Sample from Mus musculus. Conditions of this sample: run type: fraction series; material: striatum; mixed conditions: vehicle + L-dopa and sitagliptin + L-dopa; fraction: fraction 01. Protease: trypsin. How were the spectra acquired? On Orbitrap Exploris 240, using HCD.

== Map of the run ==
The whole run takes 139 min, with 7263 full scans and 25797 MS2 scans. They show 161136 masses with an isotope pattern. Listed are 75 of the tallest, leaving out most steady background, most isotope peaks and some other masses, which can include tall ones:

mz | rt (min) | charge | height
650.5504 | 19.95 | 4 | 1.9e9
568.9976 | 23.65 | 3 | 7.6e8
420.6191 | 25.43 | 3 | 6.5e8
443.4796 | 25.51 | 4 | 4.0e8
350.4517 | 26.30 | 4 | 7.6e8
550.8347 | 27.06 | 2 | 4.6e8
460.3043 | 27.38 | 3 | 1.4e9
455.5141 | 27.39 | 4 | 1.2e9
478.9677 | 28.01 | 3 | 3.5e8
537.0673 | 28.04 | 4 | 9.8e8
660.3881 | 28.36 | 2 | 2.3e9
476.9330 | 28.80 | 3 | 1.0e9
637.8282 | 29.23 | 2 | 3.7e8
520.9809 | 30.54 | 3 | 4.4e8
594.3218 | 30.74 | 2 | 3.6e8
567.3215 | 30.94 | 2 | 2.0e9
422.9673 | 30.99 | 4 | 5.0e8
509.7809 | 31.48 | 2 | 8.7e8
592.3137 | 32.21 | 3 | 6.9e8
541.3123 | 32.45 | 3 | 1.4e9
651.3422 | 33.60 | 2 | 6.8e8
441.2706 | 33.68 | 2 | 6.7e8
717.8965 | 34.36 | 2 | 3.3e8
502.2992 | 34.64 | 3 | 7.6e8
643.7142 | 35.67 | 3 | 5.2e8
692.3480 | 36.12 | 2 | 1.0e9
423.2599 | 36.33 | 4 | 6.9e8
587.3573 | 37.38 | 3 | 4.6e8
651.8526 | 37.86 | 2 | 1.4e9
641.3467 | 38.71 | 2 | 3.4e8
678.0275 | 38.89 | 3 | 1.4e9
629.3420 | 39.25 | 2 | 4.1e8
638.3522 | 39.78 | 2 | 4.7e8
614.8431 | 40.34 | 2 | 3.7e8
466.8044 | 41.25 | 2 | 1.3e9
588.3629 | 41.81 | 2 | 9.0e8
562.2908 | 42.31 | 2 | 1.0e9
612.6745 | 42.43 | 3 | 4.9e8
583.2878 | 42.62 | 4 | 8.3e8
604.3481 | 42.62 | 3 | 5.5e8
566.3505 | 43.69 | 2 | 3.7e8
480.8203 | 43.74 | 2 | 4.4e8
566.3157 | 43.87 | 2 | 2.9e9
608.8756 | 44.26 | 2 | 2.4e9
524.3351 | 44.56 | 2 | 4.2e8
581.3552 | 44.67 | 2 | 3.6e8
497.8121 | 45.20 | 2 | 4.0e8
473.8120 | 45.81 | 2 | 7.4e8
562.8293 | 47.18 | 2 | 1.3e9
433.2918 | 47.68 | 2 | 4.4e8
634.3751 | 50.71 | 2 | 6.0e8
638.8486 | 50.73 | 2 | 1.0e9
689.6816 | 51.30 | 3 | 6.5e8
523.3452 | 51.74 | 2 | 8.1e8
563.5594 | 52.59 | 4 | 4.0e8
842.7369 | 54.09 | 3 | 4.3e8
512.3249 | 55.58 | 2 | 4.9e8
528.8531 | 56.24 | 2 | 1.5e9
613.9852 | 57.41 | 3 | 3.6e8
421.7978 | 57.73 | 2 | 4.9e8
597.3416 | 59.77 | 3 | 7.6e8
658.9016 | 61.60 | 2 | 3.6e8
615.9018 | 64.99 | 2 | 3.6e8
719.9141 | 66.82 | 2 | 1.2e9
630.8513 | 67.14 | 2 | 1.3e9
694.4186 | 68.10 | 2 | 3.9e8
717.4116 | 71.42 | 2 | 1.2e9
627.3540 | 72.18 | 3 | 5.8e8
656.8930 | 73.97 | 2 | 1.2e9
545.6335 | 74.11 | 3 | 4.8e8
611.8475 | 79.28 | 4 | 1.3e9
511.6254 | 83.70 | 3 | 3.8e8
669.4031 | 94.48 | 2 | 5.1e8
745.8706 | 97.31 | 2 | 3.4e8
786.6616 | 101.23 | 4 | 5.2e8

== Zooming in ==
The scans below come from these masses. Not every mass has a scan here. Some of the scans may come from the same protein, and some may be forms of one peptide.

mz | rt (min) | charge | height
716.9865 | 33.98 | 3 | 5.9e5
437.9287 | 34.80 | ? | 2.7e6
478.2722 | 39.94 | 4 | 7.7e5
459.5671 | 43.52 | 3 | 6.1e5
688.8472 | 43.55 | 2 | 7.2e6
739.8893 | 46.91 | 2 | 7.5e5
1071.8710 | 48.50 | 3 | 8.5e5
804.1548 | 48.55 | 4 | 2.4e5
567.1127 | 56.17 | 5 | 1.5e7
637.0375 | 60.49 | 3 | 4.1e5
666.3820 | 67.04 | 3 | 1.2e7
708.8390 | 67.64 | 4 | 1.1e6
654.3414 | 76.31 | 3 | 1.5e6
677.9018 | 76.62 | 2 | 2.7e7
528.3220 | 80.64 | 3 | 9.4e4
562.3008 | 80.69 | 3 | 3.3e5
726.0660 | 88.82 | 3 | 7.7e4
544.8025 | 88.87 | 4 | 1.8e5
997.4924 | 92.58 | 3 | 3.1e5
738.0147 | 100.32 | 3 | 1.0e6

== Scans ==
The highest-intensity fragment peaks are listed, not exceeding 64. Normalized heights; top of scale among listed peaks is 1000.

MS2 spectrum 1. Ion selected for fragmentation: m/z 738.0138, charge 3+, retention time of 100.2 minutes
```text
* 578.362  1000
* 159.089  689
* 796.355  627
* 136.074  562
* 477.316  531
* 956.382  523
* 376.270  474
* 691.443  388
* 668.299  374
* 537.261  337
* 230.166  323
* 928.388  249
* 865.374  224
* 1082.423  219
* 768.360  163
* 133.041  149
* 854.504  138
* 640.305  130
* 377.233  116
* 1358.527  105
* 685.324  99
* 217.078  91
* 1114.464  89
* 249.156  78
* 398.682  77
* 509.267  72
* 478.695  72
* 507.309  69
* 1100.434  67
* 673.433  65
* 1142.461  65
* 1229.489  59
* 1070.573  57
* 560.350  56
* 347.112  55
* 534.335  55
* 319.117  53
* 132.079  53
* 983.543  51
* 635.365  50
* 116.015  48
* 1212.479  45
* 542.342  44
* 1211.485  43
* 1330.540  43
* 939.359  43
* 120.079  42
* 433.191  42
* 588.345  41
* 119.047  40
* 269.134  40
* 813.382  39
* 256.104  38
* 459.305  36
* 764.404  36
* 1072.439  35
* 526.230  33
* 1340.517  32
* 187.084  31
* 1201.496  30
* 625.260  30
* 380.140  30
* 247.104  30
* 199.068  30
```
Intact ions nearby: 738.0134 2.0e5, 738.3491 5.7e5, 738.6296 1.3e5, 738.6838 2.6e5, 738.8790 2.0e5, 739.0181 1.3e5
Proposed peptides: {"[+229.1629]-FC[+57.0215]MQC[+57.0215]WSEYLTTK[+229.1629]": "firm, 99%"}
Source protein: E3 ubiquitin-protein ligase ARIH1 (Arih1, Q9Z1K5)
Explained peaks:
578.362: y(3)
159.089: W immonium
796.355: b(4)
136.074: Y immonium
477.316: y(2)
956.382: b(5)
376.270: y(1)
691.443: y(4)
668.299: b(3)
537.261: b(2)
230.166: tag ion
928.388: a(5)
768.360: a(4)
133.041: C(cam) immonium
854.504: y(5)
640.305: a(3)
377.233: b(1)
1358.527: b(8)
217.078: int(SE)
1114.464: a(6)
509.267: a(2)
673.433: y(4)-18
1142.461: b(6)
1229.489: b(7)
1070.573: y(7)
560.350: y(3)-18
347.112: int(C[+57.0215]W)
319.117: int(C[+57.0215]W-28)
983.543: y(6)
1212.479: b(7)-18+i
1211.485: b(7)-18
1330.540: a(8)
939.359: b(5)-17
120.079: F immonium
459.305: y(2)-18
1340.517: b(8)-18
1201.496: a(7)
380.140: int(SEY)
199.068: int(SE-18)

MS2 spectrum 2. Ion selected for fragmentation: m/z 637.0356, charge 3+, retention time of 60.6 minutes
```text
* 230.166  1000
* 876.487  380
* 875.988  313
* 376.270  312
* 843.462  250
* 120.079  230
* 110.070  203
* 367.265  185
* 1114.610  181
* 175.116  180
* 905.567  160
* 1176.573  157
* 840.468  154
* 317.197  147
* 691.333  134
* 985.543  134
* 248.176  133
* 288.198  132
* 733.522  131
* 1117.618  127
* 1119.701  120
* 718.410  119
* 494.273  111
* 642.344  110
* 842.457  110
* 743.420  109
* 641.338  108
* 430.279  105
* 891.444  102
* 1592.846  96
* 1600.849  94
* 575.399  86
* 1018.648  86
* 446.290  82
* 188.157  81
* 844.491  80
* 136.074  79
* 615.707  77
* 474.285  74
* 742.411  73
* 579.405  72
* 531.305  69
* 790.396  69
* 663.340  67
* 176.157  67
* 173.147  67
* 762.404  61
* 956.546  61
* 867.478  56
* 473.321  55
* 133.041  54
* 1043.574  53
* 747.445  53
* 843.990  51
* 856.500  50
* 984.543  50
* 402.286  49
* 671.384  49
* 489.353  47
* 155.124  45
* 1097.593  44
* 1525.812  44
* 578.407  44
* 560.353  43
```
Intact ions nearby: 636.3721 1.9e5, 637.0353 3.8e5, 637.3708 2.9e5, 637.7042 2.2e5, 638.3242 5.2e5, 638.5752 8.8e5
Proposed peptides: {"[+229.1629]-PFGC[+57.0215]VTLGDK[+229.1629]K[+229.1629]": "firm, 99%"}
Source protein: CaM kinase-like vesicle-associated protein (Camkv, Q3UHL1)
Explained peaks:
230.166: tag ion
376.270: y(1)
120.079: F immonium
367.265: y(2)^2
905.567: y(4)
1176.573: b(9)
691.333: b(4)
733.522: y(2)
1119.701: y(6)
718.410: y(9)^2
891.444: b(6)
1018.648: y(5)
446.290: a(2)
474.285: b(2)
531.305: b(3)
790.396: b(5)
663.340: a(4)
762.404: a(5)
133.041: C(cam) immonium
560.353: y(6)^2

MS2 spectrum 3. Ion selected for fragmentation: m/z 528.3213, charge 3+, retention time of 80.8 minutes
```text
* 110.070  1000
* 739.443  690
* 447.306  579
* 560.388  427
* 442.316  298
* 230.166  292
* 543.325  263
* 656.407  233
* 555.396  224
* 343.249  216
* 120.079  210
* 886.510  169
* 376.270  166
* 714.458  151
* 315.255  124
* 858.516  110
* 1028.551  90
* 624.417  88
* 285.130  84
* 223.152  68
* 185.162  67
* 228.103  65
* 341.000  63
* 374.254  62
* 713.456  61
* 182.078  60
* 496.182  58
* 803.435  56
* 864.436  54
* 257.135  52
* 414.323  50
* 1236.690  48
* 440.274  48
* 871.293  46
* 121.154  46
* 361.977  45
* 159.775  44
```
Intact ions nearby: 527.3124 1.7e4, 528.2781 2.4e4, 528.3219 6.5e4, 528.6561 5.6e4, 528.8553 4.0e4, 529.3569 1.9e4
Proposed peptides: {"[+229.1629]-IVIS[-18.0106]DFHLAK[+229.1629]": "fair, 65%", "[+229.1629]-IVISD[-18.0106]FHLAK[+229.1629]": "speculative, 25%"}
The doubt is over which residue is modified.
Source protein: CaM kinase-like vesicle-associated protein (Camkv, Q3UHL1)
Explained peaks, taking the likeliest candidate:
110.070: H immonium
739.443: b(5)
447.306: y(2)
560.388: y(3)
442.316: b(2)
230.166: tag ion
555.396: b(3)
343.249: b(1)
120.079: F immonium
886.510: b(6)
376.270: y(1)
315.255: a(1)
858.516: a(6)
1028.551: y(7)
624.417: b(4)
285.130: int(FH)
257.135: int(FH-28)
414.323: a(2)

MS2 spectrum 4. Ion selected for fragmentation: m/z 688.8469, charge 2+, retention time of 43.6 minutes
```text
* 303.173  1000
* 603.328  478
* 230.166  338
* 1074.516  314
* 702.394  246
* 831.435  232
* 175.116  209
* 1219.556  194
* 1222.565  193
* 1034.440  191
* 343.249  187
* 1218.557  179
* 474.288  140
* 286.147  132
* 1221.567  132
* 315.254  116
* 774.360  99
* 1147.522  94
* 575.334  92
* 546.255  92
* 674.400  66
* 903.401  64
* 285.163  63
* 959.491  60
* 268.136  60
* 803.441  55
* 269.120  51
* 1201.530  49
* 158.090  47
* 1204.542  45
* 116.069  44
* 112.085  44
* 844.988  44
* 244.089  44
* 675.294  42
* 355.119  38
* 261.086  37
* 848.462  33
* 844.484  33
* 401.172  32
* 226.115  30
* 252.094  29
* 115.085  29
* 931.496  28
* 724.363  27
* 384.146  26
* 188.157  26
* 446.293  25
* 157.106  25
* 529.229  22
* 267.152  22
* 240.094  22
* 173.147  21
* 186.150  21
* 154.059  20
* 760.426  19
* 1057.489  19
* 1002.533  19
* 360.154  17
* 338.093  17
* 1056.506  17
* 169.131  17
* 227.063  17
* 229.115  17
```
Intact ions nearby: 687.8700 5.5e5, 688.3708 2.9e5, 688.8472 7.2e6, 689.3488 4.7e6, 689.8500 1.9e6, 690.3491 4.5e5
Proposed peptides: {"[+229.1629]-LMEVEQDQR": "firm, 99%"}
Source protein: CaM kinase-like vesicle-associated protein (Camkv, Q3UHL1)
Explained peaks:
303.173: y(2)
603.328: b(3)
230.166: tag ion
1074.516: b(7)
702.394: b(4)
831.435: b(5)
175.116: y(1)
1034.440: y(8)
343.249: b(1)
474.288: b(2)
286.147: y(2)-17
315.254: a(1)
774.360: y(6)
575.334: a(3)
546.255: y(4)
674.400: a(4)
903.401: y(7)
285.163: y(2)-18
959.491: b(6)
803.441: a(5)
158.090: y(1)-17
112.085: R-17 immonium
244.089: int(QD)
675.294: y(5)
261.086: int(ME)
401.172: y(3)-17
931.496: a(6)
446.293: a(2)
157.106: y(1)-18
529.229: y(4)-17
1057.489: b(7)-17
360.154: int(MEV)
1056.506: b(7)-18
229.115: int(EV)

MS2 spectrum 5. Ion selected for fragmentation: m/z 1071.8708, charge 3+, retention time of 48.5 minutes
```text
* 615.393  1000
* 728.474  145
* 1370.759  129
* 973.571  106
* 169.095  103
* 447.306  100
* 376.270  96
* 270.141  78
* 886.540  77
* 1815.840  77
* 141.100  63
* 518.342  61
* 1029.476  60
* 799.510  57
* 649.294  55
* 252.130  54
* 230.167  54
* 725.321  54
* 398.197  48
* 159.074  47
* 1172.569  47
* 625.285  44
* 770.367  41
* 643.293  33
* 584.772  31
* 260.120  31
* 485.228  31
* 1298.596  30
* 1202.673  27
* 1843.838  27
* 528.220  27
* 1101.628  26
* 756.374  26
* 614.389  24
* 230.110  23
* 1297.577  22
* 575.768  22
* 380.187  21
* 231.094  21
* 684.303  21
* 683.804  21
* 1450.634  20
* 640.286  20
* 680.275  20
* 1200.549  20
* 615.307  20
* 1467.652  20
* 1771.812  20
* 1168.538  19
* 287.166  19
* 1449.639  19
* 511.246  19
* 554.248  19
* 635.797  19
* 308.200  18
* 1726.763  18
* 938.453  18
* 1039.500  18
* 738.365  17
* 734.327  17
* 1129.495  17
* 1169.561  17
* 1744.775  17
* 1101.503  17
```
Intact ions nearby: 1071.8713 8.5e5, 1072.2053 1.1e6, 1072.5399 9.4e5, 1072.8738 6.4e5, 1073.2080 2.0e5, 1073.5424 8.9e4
Proposed peptides: {"SATPATDGRATPATEESTVPATQSSALPAAK[+229.1629]": "firm, 99%"}
Source protein: CaM kinase-like vesicle-associated protein (Camkv, Q3UHL1)
Explained peaks:
615.393: y(4)
728.474: y(5)
1370.759: y(12)
973.571: y(8)
169.095: int(PA)
447.306: y(2)
376.270: y(1)
270.141: int(ATP)
886.540: y(7)
1815.840: a(19)
141.100: int(PA-28)
518.342: y(3)
1029.476: b(11)
799.510: y(6)
252.130: int(ATP-18)
230.167: tag ion
398.197: int(PATQ)
159.074: b(2)
260.120: b(3)
485.228: int(PATQS)
1202.673: y(10)
1843.838: b(19)
528.220: int(PATEE)
1101.628: y(9)
230.110: int(TQ)
231.094: int(TE)
511.246: b(6)-18
308.200: y(4)^2
1726.763: b(18)-18
1744.775: b(18)

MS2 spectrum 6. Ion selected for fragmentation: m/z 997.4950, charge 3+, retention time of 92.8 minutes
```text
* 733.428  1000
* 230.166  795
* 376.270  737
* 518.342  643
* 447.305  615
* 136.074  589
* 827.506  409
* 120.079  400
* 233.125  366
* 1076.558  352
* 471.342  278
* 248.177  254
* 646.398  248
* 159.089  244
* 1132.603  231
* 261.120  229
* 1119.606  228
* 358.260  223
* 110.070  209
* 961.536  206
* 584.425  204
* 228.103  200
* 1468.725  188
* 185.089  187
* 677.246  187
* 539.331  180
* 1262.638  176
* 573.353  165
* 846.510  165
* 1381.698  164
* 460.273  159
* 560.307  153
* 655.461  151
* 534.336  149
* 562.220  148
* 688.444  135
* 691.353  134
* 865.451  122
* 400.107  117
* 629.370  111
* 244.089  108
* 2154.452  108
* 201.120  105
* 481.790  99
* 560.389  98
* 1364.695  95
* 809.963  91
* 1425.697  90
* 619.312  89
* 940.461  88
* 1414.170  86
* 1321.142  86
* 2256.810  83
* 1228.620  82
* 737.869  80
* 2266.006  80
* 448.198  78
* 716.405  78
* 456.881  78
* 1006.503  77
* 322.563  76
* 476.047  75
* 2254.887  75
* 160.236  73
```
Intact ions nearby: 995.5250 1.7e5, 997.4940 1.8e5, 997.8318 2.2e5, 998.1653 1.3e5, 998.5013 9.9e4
Proposed peptides: {"K[+229.1629]ILAGDYEFDSPYWDDISQAAK[+229.1629]": "good, 90%", "[+229.1629]-KILAGDYEFDSPYWDDISQAAK[+229.1629]": "speculative, 5%"}
The doubt is over which residue is modified.
Source protein: CaM kinase-like vesicle-associated protein (Camkv, Q3UHL1)
Explained peaks, taking the likeliest candidate:
733.428: y(5)
230.166: tag ion
376.270: y(1)
518.342: y(3)
447.305: y(2)
136.074: Y immonium
827.506: b(6)
120.079: F immonium
233.125: int(PY-28)
1076.558: y(8)
471.342: b(2)
646.398: y(4)
159.089: W immonium
261.120: int(PY)
1119.606: b(8)
358.260: y(1)-18
961.536: y(7)
584.425: b(3)
1468.725: b(11)
185.089: int(SP)
677.246: int(PYWDD)
1262.638: y(9)
846.510: y(6)
1381.698: b(10)
560.307: b(8)^2
655.461: b(4)
562.220: int(PYWD)
691.353: b(10)^2
629.370: y(4)-17
244.089: int(AGD)
201.120: int(IS)
1425.697: y(10)
716.405: y(5)-17

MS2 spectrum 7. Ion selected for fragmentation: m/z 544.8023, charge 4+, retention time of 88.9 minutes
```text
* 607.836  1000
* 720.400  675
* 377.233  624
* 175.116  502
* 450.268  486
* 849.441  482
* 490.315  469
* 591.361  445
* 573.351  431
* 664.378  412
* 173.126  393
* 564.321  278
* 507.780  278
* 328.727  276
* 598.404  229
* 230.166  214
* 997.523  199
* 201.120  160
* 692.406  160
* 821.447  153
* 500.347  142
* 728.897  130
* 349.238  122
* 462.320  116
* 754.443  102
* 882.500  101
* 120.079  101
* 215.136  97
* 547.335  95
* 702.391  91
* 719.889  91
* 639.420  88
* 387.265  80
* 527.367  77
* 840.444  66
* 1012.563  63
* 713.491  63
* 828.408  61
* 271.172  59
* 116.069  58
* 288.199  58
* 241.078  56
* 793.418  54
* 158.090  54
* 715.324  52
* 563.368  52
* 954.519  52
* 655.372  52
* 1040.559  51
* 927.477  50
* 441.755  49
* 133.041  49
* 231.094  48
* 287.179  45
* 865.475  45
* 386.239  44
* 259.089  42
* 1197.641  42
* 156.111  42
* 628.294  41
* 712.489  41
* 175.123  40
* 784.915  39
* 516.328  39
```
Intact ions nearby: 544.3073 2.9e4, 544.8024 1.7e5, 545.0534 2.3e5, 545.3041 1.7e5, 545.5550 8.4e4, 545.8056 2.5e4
Proposed peptides: {"[+229.1629]-FLTEELSLDQDRIVIR": "firm, 99%"}
Source protein: D-dopachrome decarboxylase (Ddt, O35215)
Explained peaks:
607.836: y(10)^2
720.400: b(4)
377.233: b(1)
175.116: y(1)
450.268: y(7)^2
849.441: b(5)
490.315: b(2)
591.361: b(3)
573.351: b(3)-18
664.378: y(11)^2
173.126: int(LS-28)
564.321: y(9)^2
507.780: y(8)^2
328.727: y(5)^2
230.166: tag ion
997.523: y(8)-17
201.120: int(LS)
692.406: a(4)
821.447: a(5)
500.347: y(4)
728.897: y(12)^2
349.238: a(1)
462.320: a(2)
754.443: y(6)-17
882.500: y(7)-17
120.079: F immonium
215.136: int(LT)
702.391: b(4)-18
719.889: y(12)-18^2
639.420: y(5)-17
387.265: y(3)
271.172: y(2)-17
288.199: y(2)
241.078: int(EE-18)
793.418: y(13)^2
158.090: y(1)-17
563.368: a(3)
655.372: y(11)-18^2
441.755: y(7)-17^2
231.094: int(TE)
386.239: y(6)^2
259.089: int(EE)
1197.641: y(10)-17

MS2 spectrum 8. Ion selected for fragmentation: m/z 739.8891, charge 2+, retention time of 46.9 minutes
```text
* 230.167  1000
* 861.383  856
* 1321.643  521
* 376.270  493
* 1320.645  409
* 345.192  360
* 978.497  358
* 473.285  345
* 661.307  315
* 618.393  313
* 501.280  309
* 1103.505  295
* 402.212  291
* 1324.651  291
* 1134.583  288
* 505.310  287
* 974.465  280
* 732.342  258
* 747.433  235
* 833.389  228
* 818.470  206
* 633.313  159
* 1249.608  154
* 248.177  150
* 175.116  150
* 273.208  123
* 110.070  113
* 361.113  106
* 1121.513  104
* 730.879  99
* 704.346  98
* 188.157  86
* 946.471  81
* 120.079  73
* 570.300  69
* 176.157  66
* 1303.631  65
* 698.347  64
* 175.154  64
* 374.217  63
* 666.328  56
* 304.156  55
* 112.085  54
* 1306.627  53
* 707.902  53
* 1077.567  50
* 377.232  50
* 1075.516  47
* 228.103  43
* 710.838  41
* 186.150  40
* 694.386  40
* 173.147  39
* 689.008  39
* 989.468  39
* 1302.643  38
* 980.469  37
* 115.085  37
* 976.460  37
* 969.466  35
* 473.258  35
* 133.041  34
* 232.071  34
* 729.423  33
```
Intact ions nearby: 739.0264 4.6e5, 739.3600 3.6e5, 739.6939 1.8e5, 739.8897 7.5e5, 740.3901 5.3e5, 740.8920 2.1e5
Proposed peptides: {"[+229.1629]-DGVC[+57.0215]AQ[+0.9840]IEK[+229.1629]": "firm, 99%"}
Source protein: CaM kinase-like vesicle-associated protein (Camkv, Q3UHL1)
Explained peaks:
230.167: tag ion
861.383: b(6)
376.270: y(1)
345.192: b(1)
978.497: y(6)
473.285: a(3)
661.307: b(4)
618.393: y(3)
501.280: b(3)
1103.505: b(8)
402.212: b(2)
1134.583: y(8)
505.310: y(2)
974.465: b(7)
732.342: b(5)
747.433: y(4)
833.389: a(6)
818.470: y(5)
633.313: a(4)
361.113: int(C[+57.0215]AQ[+0.9840])
730.879: precursor-18^2
704.346: a(5)
946.471: a(7)
374.217: a(2)
1077.567: y(7)
1075.516: a(8)
133.041: C(cam) immonium
232.071: int(C[+57.0215]A)
729.423: y(4)-18

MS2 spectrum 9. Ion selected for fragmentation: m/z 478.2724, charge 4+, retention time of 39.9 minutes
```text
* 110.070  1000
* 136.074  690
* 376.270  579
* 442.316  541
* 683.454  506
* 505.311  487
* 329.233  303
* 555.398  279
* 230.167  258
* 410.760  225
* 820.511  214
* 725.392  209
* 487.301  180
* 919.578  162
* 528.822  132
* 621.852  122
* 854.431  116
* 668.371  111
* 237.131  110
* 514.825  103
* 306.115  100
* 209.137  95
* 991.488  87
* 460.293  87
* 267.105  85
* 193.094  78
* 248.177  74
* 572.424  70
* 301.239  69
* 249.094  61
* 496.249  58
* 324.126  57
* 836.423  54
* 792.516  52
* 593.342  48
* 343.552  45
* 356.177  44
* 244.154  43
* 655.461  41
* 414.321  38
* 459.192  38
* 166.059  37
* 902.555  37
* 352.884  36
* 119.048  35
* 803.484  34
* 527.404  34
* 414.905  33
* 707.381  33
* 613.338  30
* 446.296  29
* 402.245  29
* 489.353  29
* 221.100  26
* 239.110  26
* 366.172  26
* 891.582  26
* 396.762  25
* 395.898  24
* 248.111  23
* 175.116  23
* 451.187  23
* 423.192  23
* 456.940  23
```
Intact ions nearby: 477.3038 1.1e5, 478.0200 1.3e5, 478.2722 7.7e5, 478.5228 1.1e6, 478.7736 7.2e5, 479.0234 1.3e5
Proposed peptides: {"[+229.1629]-VLLQHVHEGYEK[+229.1629]": "firm, 99%"}
Source protein: E3 ubiquitin-protein ligase ARIH1 (Arih1, Q9Z1K5)
Explained peaks:
110.070: H immonium
136.074: Y immonium
376.270: y(1)
442.316: b(2)
683.454: b(4)
505.311: y(2)
329.233: b(1)
555.398: b(3)
230.167: tag ion
410.760: b(5)^2
820.511: b(5)
725.392: y(4)
487.301: y(2)-18
919.578: b(6)
528.822: b(7)^2
621.852: b(9)^2
854.431: y(5)
668.371: y(3)
237.131: int(HV)
306.115: int(HEG-18)
209.137: int(HV-28)
991.488: y(6)
460.293: b(6)^2
267.105: int(HE)
301.239: a(1)
249.094: int(HE-18)
496.249: y(6)^2
324.126: int(HEG)
836.423: y(5)-18
792.516: a(5)
593.342: b(8)^2
244.154: y(2)-18^2
655.461: a(4)
414.321: a(2)
902.555: b(6)-17
352.884: b(7)^3
803.484: b(5)-17
527.404: a(3)
414.905: b(9)^3
707.381: y(4)-18
613.338: b(9)-17^2
402.245: b(5)-17^2
239.110: int(HE-28)
366.172: int(VHE)
891.582: a(6)
395.898: b(8)^3
423.192: int(VHEG)

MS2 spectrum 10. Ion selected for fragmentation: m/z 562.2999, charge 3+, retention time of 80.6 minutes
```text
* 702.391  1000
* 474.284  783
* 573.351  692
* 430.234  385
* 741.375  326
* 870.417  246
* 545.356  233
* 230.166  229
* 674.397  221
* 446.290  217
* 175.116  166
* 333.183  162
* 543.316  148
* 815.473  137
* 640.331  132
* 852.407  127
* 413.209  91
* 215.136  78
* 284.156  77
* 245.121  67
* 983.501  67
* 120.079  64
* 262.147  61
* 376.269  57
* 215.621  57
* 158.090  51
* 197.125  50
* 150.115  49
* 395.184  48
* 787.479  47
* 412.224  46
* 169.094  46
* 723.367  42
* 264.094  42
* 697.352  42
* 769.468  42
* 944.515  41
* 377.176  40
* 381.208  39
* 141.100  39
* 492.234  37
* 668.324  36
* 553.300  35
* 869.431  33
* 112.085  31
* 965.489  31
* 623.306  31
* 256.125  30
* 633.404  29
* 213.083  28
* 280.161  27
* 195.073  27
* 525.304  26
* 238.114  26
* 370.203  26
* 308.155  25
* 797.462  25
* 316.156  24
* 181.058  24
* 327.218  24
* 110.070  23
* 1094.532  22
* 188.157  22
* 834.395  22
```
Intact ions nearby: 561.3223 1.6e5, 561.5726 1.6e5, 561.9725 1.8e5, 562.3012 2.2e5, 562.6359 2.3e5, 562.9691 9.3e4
Proposed peptides: {"[+229.1629]-PFVELETN[-17.0265]LPASR": "fair, 75%"}
Source protein: D-dopachrome decarboxylase (Ddt, O35215), if the peptide is right
Explained peaks:
702.391: b(4)
474.284: b(2)
573.351: b(3)
430.234: y(4)
741.375: y(7)
870.417: y(8)
545.356: a(3)
230.166: tag ion
674.397: a(4)
446.290: a(2)
175.116: y(1)
333.183: y(3)
543.316: y(5)
815.473: b(5)
640.331: y(6)
852.407: y(8)-18
413.209: y(4)-17
245.121: y(2)-17
983.501: y(9)
120.079: F immonium
262.147: y(2)
215.621: y(4)^2
158.090: y(1)-17
787.479: a(5)
412.224: y(4)-18
169.094: int(PA)
723.367: y(7)-18
944.515: b(6)
141.100: int(PA-28)
112.085: R-17 immonium
965.489: y(9)-18
623.306: y(6)-17
256.125: int(PAS)
525.304: y(5)-18
238.114: int(PAS-18)
308.155: int(N[-17.0265]LP)
797.462: b(5)-18
316.156: y(3)-17
327.218: b(1)
1094.532: y(10)-18

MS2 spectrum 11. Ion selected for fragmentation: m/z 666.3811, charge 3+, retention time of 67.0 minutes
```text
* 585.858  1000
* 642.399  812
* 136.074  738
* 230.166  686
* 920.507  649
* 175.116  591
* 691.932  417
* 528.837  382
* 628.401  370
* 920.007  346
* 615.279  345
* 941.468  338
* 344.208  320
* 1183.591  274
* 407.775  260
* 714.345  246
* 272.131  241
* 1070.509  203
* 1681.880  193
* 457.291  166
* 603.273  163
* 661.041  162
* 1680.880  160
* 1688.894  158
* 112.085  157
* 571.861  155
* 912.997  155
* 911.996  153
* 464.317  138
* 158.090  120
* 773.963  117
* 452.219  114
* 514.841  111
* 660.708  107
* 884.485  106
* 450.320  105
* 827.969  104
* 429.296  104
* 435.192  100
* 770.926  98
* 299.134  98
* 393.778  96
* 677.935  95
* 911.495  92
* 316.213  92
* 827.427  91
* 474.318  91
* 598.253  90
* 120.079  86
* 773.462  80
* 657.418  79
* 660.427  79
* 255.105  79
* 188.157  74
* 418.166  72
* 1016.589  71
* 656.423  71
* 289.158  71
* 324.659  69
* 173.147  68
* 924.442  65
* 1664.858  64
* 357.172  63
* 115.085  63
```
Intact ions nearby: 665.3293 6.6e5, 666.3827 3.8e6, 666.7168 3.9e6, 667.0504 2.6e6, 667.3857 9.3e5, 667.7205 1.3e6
Proposed peptides: {"[+229.1629]-NLK[+229.1629]LENLVYYNR": "firm, 99%"}
Source protein: CaM kinase-like vesicle-associated protein (Camkv, Q3UHL1)
Explained peaks:
585.858: b(6)^2
642.399: b(7)^2
136.074: Y immonium
230.166: tag ion
175.116: y(1)
691.932: b(8)^2
528.837: b(5)^2
615.279: y(4)
941.468: y(7)
344.208: b(1)
1183.591: y(9)
407.775: b(3)^2
714.345: y(5)
272.131: y(2)-17
1070.509: y(8)
457.291: b(2)
661.041: precursor-17^3+i
112.085: R-17 immonium
464.317: b(4)^2
158.090: y(1)-17
773.963: b(9)^2+i
452.219: y(3)
660.708: precursor-17^3
429.296: a(2)
435.192: y(3)-17
770.926: y(10)^2
316.213: a(1)
827.427: y(6)
598.253: y(4)-17
773.462: b(9)^2
289.158: y(2)
924.442: y(7)-17
357.172: int(LEN)

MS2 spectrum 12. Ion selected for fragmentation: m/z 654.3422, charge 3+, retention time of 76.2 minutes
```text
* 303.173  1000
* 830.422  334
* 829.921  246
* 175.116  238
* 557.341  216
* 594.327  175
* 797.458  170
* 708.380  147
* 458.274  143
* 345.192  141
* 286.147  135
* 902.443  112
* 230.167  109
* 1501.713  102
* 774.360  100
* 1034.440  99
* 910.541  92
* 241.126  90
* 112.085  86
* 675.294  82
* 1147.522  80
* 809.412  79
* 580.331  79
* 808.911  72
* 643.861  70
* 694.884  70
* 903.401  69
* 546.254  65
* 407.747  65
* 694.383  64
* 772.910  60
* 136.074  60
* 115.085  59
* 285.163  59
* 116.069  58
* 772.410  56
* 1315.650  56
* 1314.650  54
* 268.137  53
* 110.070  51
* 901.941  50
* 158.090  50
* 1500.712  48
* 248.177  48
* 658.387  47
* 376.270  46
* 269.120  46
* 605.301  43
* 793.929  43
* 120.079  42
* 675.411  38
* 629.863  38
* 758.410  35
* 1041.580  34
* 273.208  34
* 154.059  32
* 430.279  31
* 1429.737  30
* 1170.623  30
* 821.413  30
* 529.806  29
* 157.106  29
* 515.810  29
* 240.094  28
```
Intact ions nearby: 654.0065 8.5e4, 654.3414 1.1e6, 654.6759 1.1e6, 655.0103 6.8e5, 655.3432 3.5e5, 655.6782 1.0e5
Relative to scan 4, this peptide measures about 584.33 Da heavier. The peaks in common include that scan's y(1), y(2), y(4), y(5), y(6), y(7) and y(8).
Proposed peptides: {"[+229.1629]-DLVTRLMEVEQDQR": "firm, 99%"}
Source protein: CaM kinase-like vesicle-associated protein (Camkv, Q3UHL1)
Explained peaks:
303.173: y(2)
830.422: b(12)^2+i
829.921: b(12)^2
175.116: y(1)
557.341: b(3)
594.327: b(8)^2
797.458: b(5)-17
708.380: b(10)^2
458.274: b(2)
345.192: b(1)
286.147: y(2)-17
230.167: tag ion
774.360: y(6)
1034.440: y(8)
910.541: b(6)-17
112.085: R-17 immonium
675.294: y(5)
1147.522: y(9)
809.412: y(13)^2+i
808.911: y(13)^2
643.861: b(9)^2
903.401: y(7)
546.254: y(4)
407.747: b(5)^2
772.910: b(11)^2+i
285.163: y(2)-18
772.410: b(11)^2
158.090: y(1)-17
658.387: b(4)
1041.580: b(7)-17
430.279: a(2)
1170.623: b(8)-17
821.413: b(12)-17^2
529.806: b(7)^2
157.106: y(1)-18

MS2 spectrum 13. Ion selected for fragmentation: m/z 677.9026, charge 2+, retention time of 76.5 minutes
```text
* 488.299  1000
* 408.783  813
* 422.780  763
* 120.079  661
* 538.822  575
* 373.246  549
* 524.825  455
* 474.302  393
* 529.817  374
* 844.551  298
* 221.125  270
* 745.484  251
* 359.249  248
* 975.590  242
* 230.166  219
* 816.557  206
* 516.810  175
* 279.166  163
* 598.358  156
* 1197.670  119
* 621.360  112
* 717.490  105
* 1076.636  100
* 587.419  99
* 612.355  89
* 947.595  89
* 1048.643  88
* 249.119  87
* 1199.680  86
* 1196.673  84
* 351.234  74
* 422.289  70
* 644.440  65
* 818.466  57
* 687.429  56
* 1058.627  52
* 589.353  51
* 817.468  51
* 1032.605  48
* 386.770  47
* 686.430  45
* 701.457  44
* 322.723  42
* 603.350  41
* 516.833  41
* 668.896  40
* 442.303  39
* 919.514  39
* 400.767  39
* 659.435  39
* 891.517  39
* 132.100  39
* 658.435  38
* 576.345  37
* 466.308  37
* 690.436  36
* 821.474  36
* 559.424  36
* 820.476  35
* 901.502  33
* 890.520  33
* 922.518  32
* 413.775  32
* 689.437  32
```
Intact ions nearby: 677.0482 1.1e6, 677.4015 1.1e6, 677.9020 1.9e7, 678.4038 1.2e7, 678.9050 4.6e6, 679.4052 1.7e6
Proposed peptides: {"[+229.1629]-K[+229.1629]GTVMTFL": "firm, 99%"}
Source protein: D-dopachrome decarboxylase (Ddt, O35215)
Explained peaks:
488.299: b(5)^2
422.780: b(4)^2
120.079: F immonium
538.822: b(6)^2
529.817: b(6)-18^2
844.551: b(4)
221.125: int(TF-28)
745.484: b(3)
975.590: b(5)
230.166: tag ion
816.557: a(4)
279.166: y(2)
717.490: a(3)
1076.636: b(6)
587.419: b(1)
612.355: b(7)^2
947.595: a(5)
1048.643: a(6)
249.119: int(TF)
644.440: b(2)
1058.627: b(6)-18
603.350: b(7)-18^2
668.896: precursor-18^2
132.100: y(1)
559.424: a(1)
413.775: b(4)-18^2

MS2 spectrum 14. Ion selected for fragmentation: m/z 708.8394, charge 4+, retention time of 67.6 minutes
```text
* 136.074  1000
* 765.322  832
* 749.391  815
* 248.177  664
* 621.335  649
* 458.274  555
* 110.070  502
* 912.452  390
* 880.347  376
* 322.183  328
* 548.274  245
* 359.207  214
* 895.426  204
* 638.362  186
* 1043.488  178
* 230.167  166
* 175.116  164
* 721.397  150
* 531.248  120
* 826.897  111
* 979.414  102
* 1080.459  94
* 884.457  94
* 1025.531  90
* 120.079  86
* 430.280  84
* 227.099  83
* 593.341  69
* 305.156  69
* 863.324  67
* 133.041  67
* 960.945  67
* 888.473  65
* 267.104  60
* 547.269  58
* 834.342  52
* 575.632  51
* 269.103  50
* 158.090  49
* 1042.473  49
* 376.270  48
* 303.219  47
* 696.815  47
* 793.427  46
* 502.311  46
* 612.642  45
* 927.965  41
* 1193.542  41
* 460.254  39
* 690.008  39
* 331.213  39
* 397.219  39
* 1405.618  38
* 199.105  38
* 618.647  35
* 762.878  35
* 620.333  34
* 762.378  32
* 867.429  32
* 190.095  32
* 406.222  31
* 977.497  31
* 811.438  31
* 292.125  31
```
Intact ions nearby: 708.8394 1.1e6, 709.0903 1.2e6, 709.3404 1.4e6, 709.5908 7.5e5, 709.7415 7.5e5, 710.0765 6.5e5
Proposed peptides: {"[+229.1629]-EVYQYMHETITVNGC[+57.0215]PEFRAR with an M+3 precursor": "good, 90%"}
Source protein: Protein lin-7 homolog A (Lin7a, Q8JZS0)
Explained peaks:
136.074: Y immonium
749.391: b(4)
621.335: b(3)
458.274: b(2)
110.070: H immonium
912.452: b(5)
359.207: b(1)
895.426: b(5)-17
1043.488: b(6)
230.167: tag ion
175.116: y(1)
721.397: a(4)
884.457: a(5)
120.079: F immonium
430.280: a(2)
227.099: int(PE)
593.341: a(3)
133.041: C(cam) immonium
267.104: int(HE)
269.103: int(MH)
158.090: y(1)-17
696.815: b(9)-18^2
331.213: a(1)
199.105: int(PE-28)
292.125: int(YQ)

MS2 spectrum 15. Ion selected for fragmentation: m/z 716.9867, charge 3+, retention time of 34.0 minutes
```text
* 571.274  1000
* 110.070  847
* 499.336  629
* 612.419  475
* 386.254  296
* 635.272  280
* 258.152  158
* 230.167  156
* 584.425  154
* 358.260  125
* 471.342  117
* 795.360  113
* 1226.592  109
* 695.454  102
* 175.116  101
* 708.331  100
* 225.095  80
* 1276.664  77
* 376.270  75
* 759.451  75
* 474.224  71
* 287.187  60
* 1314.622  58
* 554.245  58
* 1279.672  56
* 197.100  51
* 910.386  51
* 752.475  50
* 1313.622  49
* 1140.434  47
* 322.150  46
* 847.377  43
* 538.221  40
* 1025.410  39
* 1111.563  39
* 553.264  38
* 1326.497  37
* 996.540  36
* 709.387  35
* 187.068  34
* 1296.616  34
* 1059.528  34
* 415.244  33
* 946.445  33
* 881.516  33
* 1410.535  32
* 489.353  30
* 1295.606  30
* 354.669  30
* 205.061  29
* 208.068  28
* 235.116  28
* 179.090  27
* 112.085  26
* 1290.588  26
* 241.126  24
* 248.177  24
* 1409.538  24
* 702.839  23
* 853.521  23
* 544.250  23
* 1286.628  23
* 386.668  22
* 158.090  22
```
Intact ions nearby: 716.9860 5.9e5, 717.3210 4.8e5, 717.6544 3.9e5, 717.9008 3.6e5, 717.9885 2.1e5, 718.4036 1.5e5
Proposed peptides: {"[+229.1629]-GVIIM[+15.9949]GEDDDSHPSEM[+15.9949]R": "firm, 99%"}
Source protein: PITH domain-containing protein 1 (Pithd1, Q8BWR2)
Explained peaks:
571.274: y(5)-64
110.070: H immonium
499.336: b(3)
612.419: b(4)
386.254: b(2)
635.272: y(5)
258.152: y(2)-64
230.167: tag ion
584.425: a(4)
358.260: a(2)
471.342: a(3)
795.360: y(7)-64
1226.592: b(10)-64
695.454: b(5)-64
175.116: y(1)
708.331: y(6)-64
225.095: int(SH)
759.451: b(5)
474.224: y(4)-64
287.187: b(1)
1314.622: b(11)-64+i
197.100: int(SH-28)
910.386: y(8)-64
752.475: b(6)-64
1313.622: b(11)-64
1140.434: y(10)-64
322.150: y(2)
538.221: y(4)
1025.410: y(9)-64
1111.563: b(9)-64
1326.497: y(12)-64
996.540: b(8)-64
187.068: int(GE)
881.516: b(7)-64
354.669: y(6)-64^2
205.061: int(M[+15.9949]G)
235.116: int(HP)
112.085: R-17 immonium
1290.588: b(10)
386.668: y(6)^2
158.090: y(1)-17

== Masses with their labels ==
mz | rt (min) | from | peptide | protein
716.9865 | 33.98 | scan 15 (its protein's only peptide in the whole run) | [+229.1629]-GVIIM[+15.9949]GEDDDSHPSEM[+15.9949]R | Pithd1 (rests on one peptide)
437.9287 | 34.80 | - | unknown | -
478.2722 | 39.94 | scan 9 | [+229.1629]-VLLQHVHEGYEK[+229.1629] | Arih1
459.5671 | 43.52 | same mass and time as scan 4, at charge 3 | [+229.1629]-LMEVEQDQR | Camkv
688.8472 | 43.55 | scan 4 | [+229.1629]-LMEVEQDQR | Camkv
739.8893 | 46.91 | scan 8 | [+229.1629]-DGVC[+57.0215]AQ[+0.9840]IEK[+229.1629] | Camkv
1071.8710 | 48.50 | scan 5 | SATPATDGRATPATEESTVPATQSSALPAAK[+229.1629] | Camkv
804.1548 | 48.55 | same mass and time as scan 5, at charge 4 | SATPATDGRATPATEESTVPATQSSALPAAK[+229.1629] | Camkv
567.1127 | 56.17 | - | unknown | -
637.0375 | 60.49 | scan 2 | [+229.1629]-PFGC[+57.0215]VTLGDK[+229.1629]K[+229.1629] | Camkv
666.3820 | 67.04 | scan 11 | [+229.1629]-NLK[+229.1629]LENLVYYNR | Camkv
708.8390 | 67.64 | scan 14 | [+229.1629]-EVYQYMHETITVNGC[+57.0215]PEFRAR with an M+3 precursor | Lin7a
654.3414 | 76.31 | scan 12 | [+229.1629]-DLVTRLMEVEQDQR | Camkv
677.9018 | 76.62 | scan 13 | [+229.1629]-K[+229.1629]GTVMTFL | Ddt
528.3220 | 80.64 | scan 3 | [+229.1629]-IVIS[-18.0106]DFHLAK[+229.1629] (site uncertain) | Camkv
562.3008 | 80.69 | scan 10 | [+229.1629]-PFVELETN[-17.0265]LPASR (uncertain) | Ddt, if the peptide is right
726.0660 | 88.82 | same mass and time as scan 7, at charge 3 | [+229.1629]-FLTEELSLDQDRIVIR | Ddt
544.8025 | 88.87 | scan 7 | [+229.1629]-FLTEELSLDQDRIVIR | Ddt
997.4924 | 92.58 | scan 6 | K[+229.1629]ILAGDYEFDSPYWDDISQAAK[+229.1629] (site uncertain) | Camkv
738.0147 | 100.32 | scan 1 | [+229.1629]-FC[+57.0215]MQC[+57.0215]WSEYLTTK[+229.1629] | Arih1

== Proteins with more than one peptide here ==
- Scans 1 and 9: 2 peptides of E3 ubiquitin-protein ligase ARIH1 (Arih1, Q9Z1K5). These scans cover residues 205-217 and 536-547 of its 555 residues.
- Scans 2, 3, 4, 5, 6, 8, 11 and 12: 8 peptides of CaM kinase-like vesicle-associated protein (Camkv, Q3UHL1). These scans cover residues 2-12, 145-156, 162-171, 239-274, 298-306 and 436-466 of its 512 residues.
- Scans 7 and 13: 2 peptides of D-dopachrome decarboxylase (Ddt, O35215). These scans cover residues 84-99 and 111-118 of its 118 residues. Scan 10 may belong here too.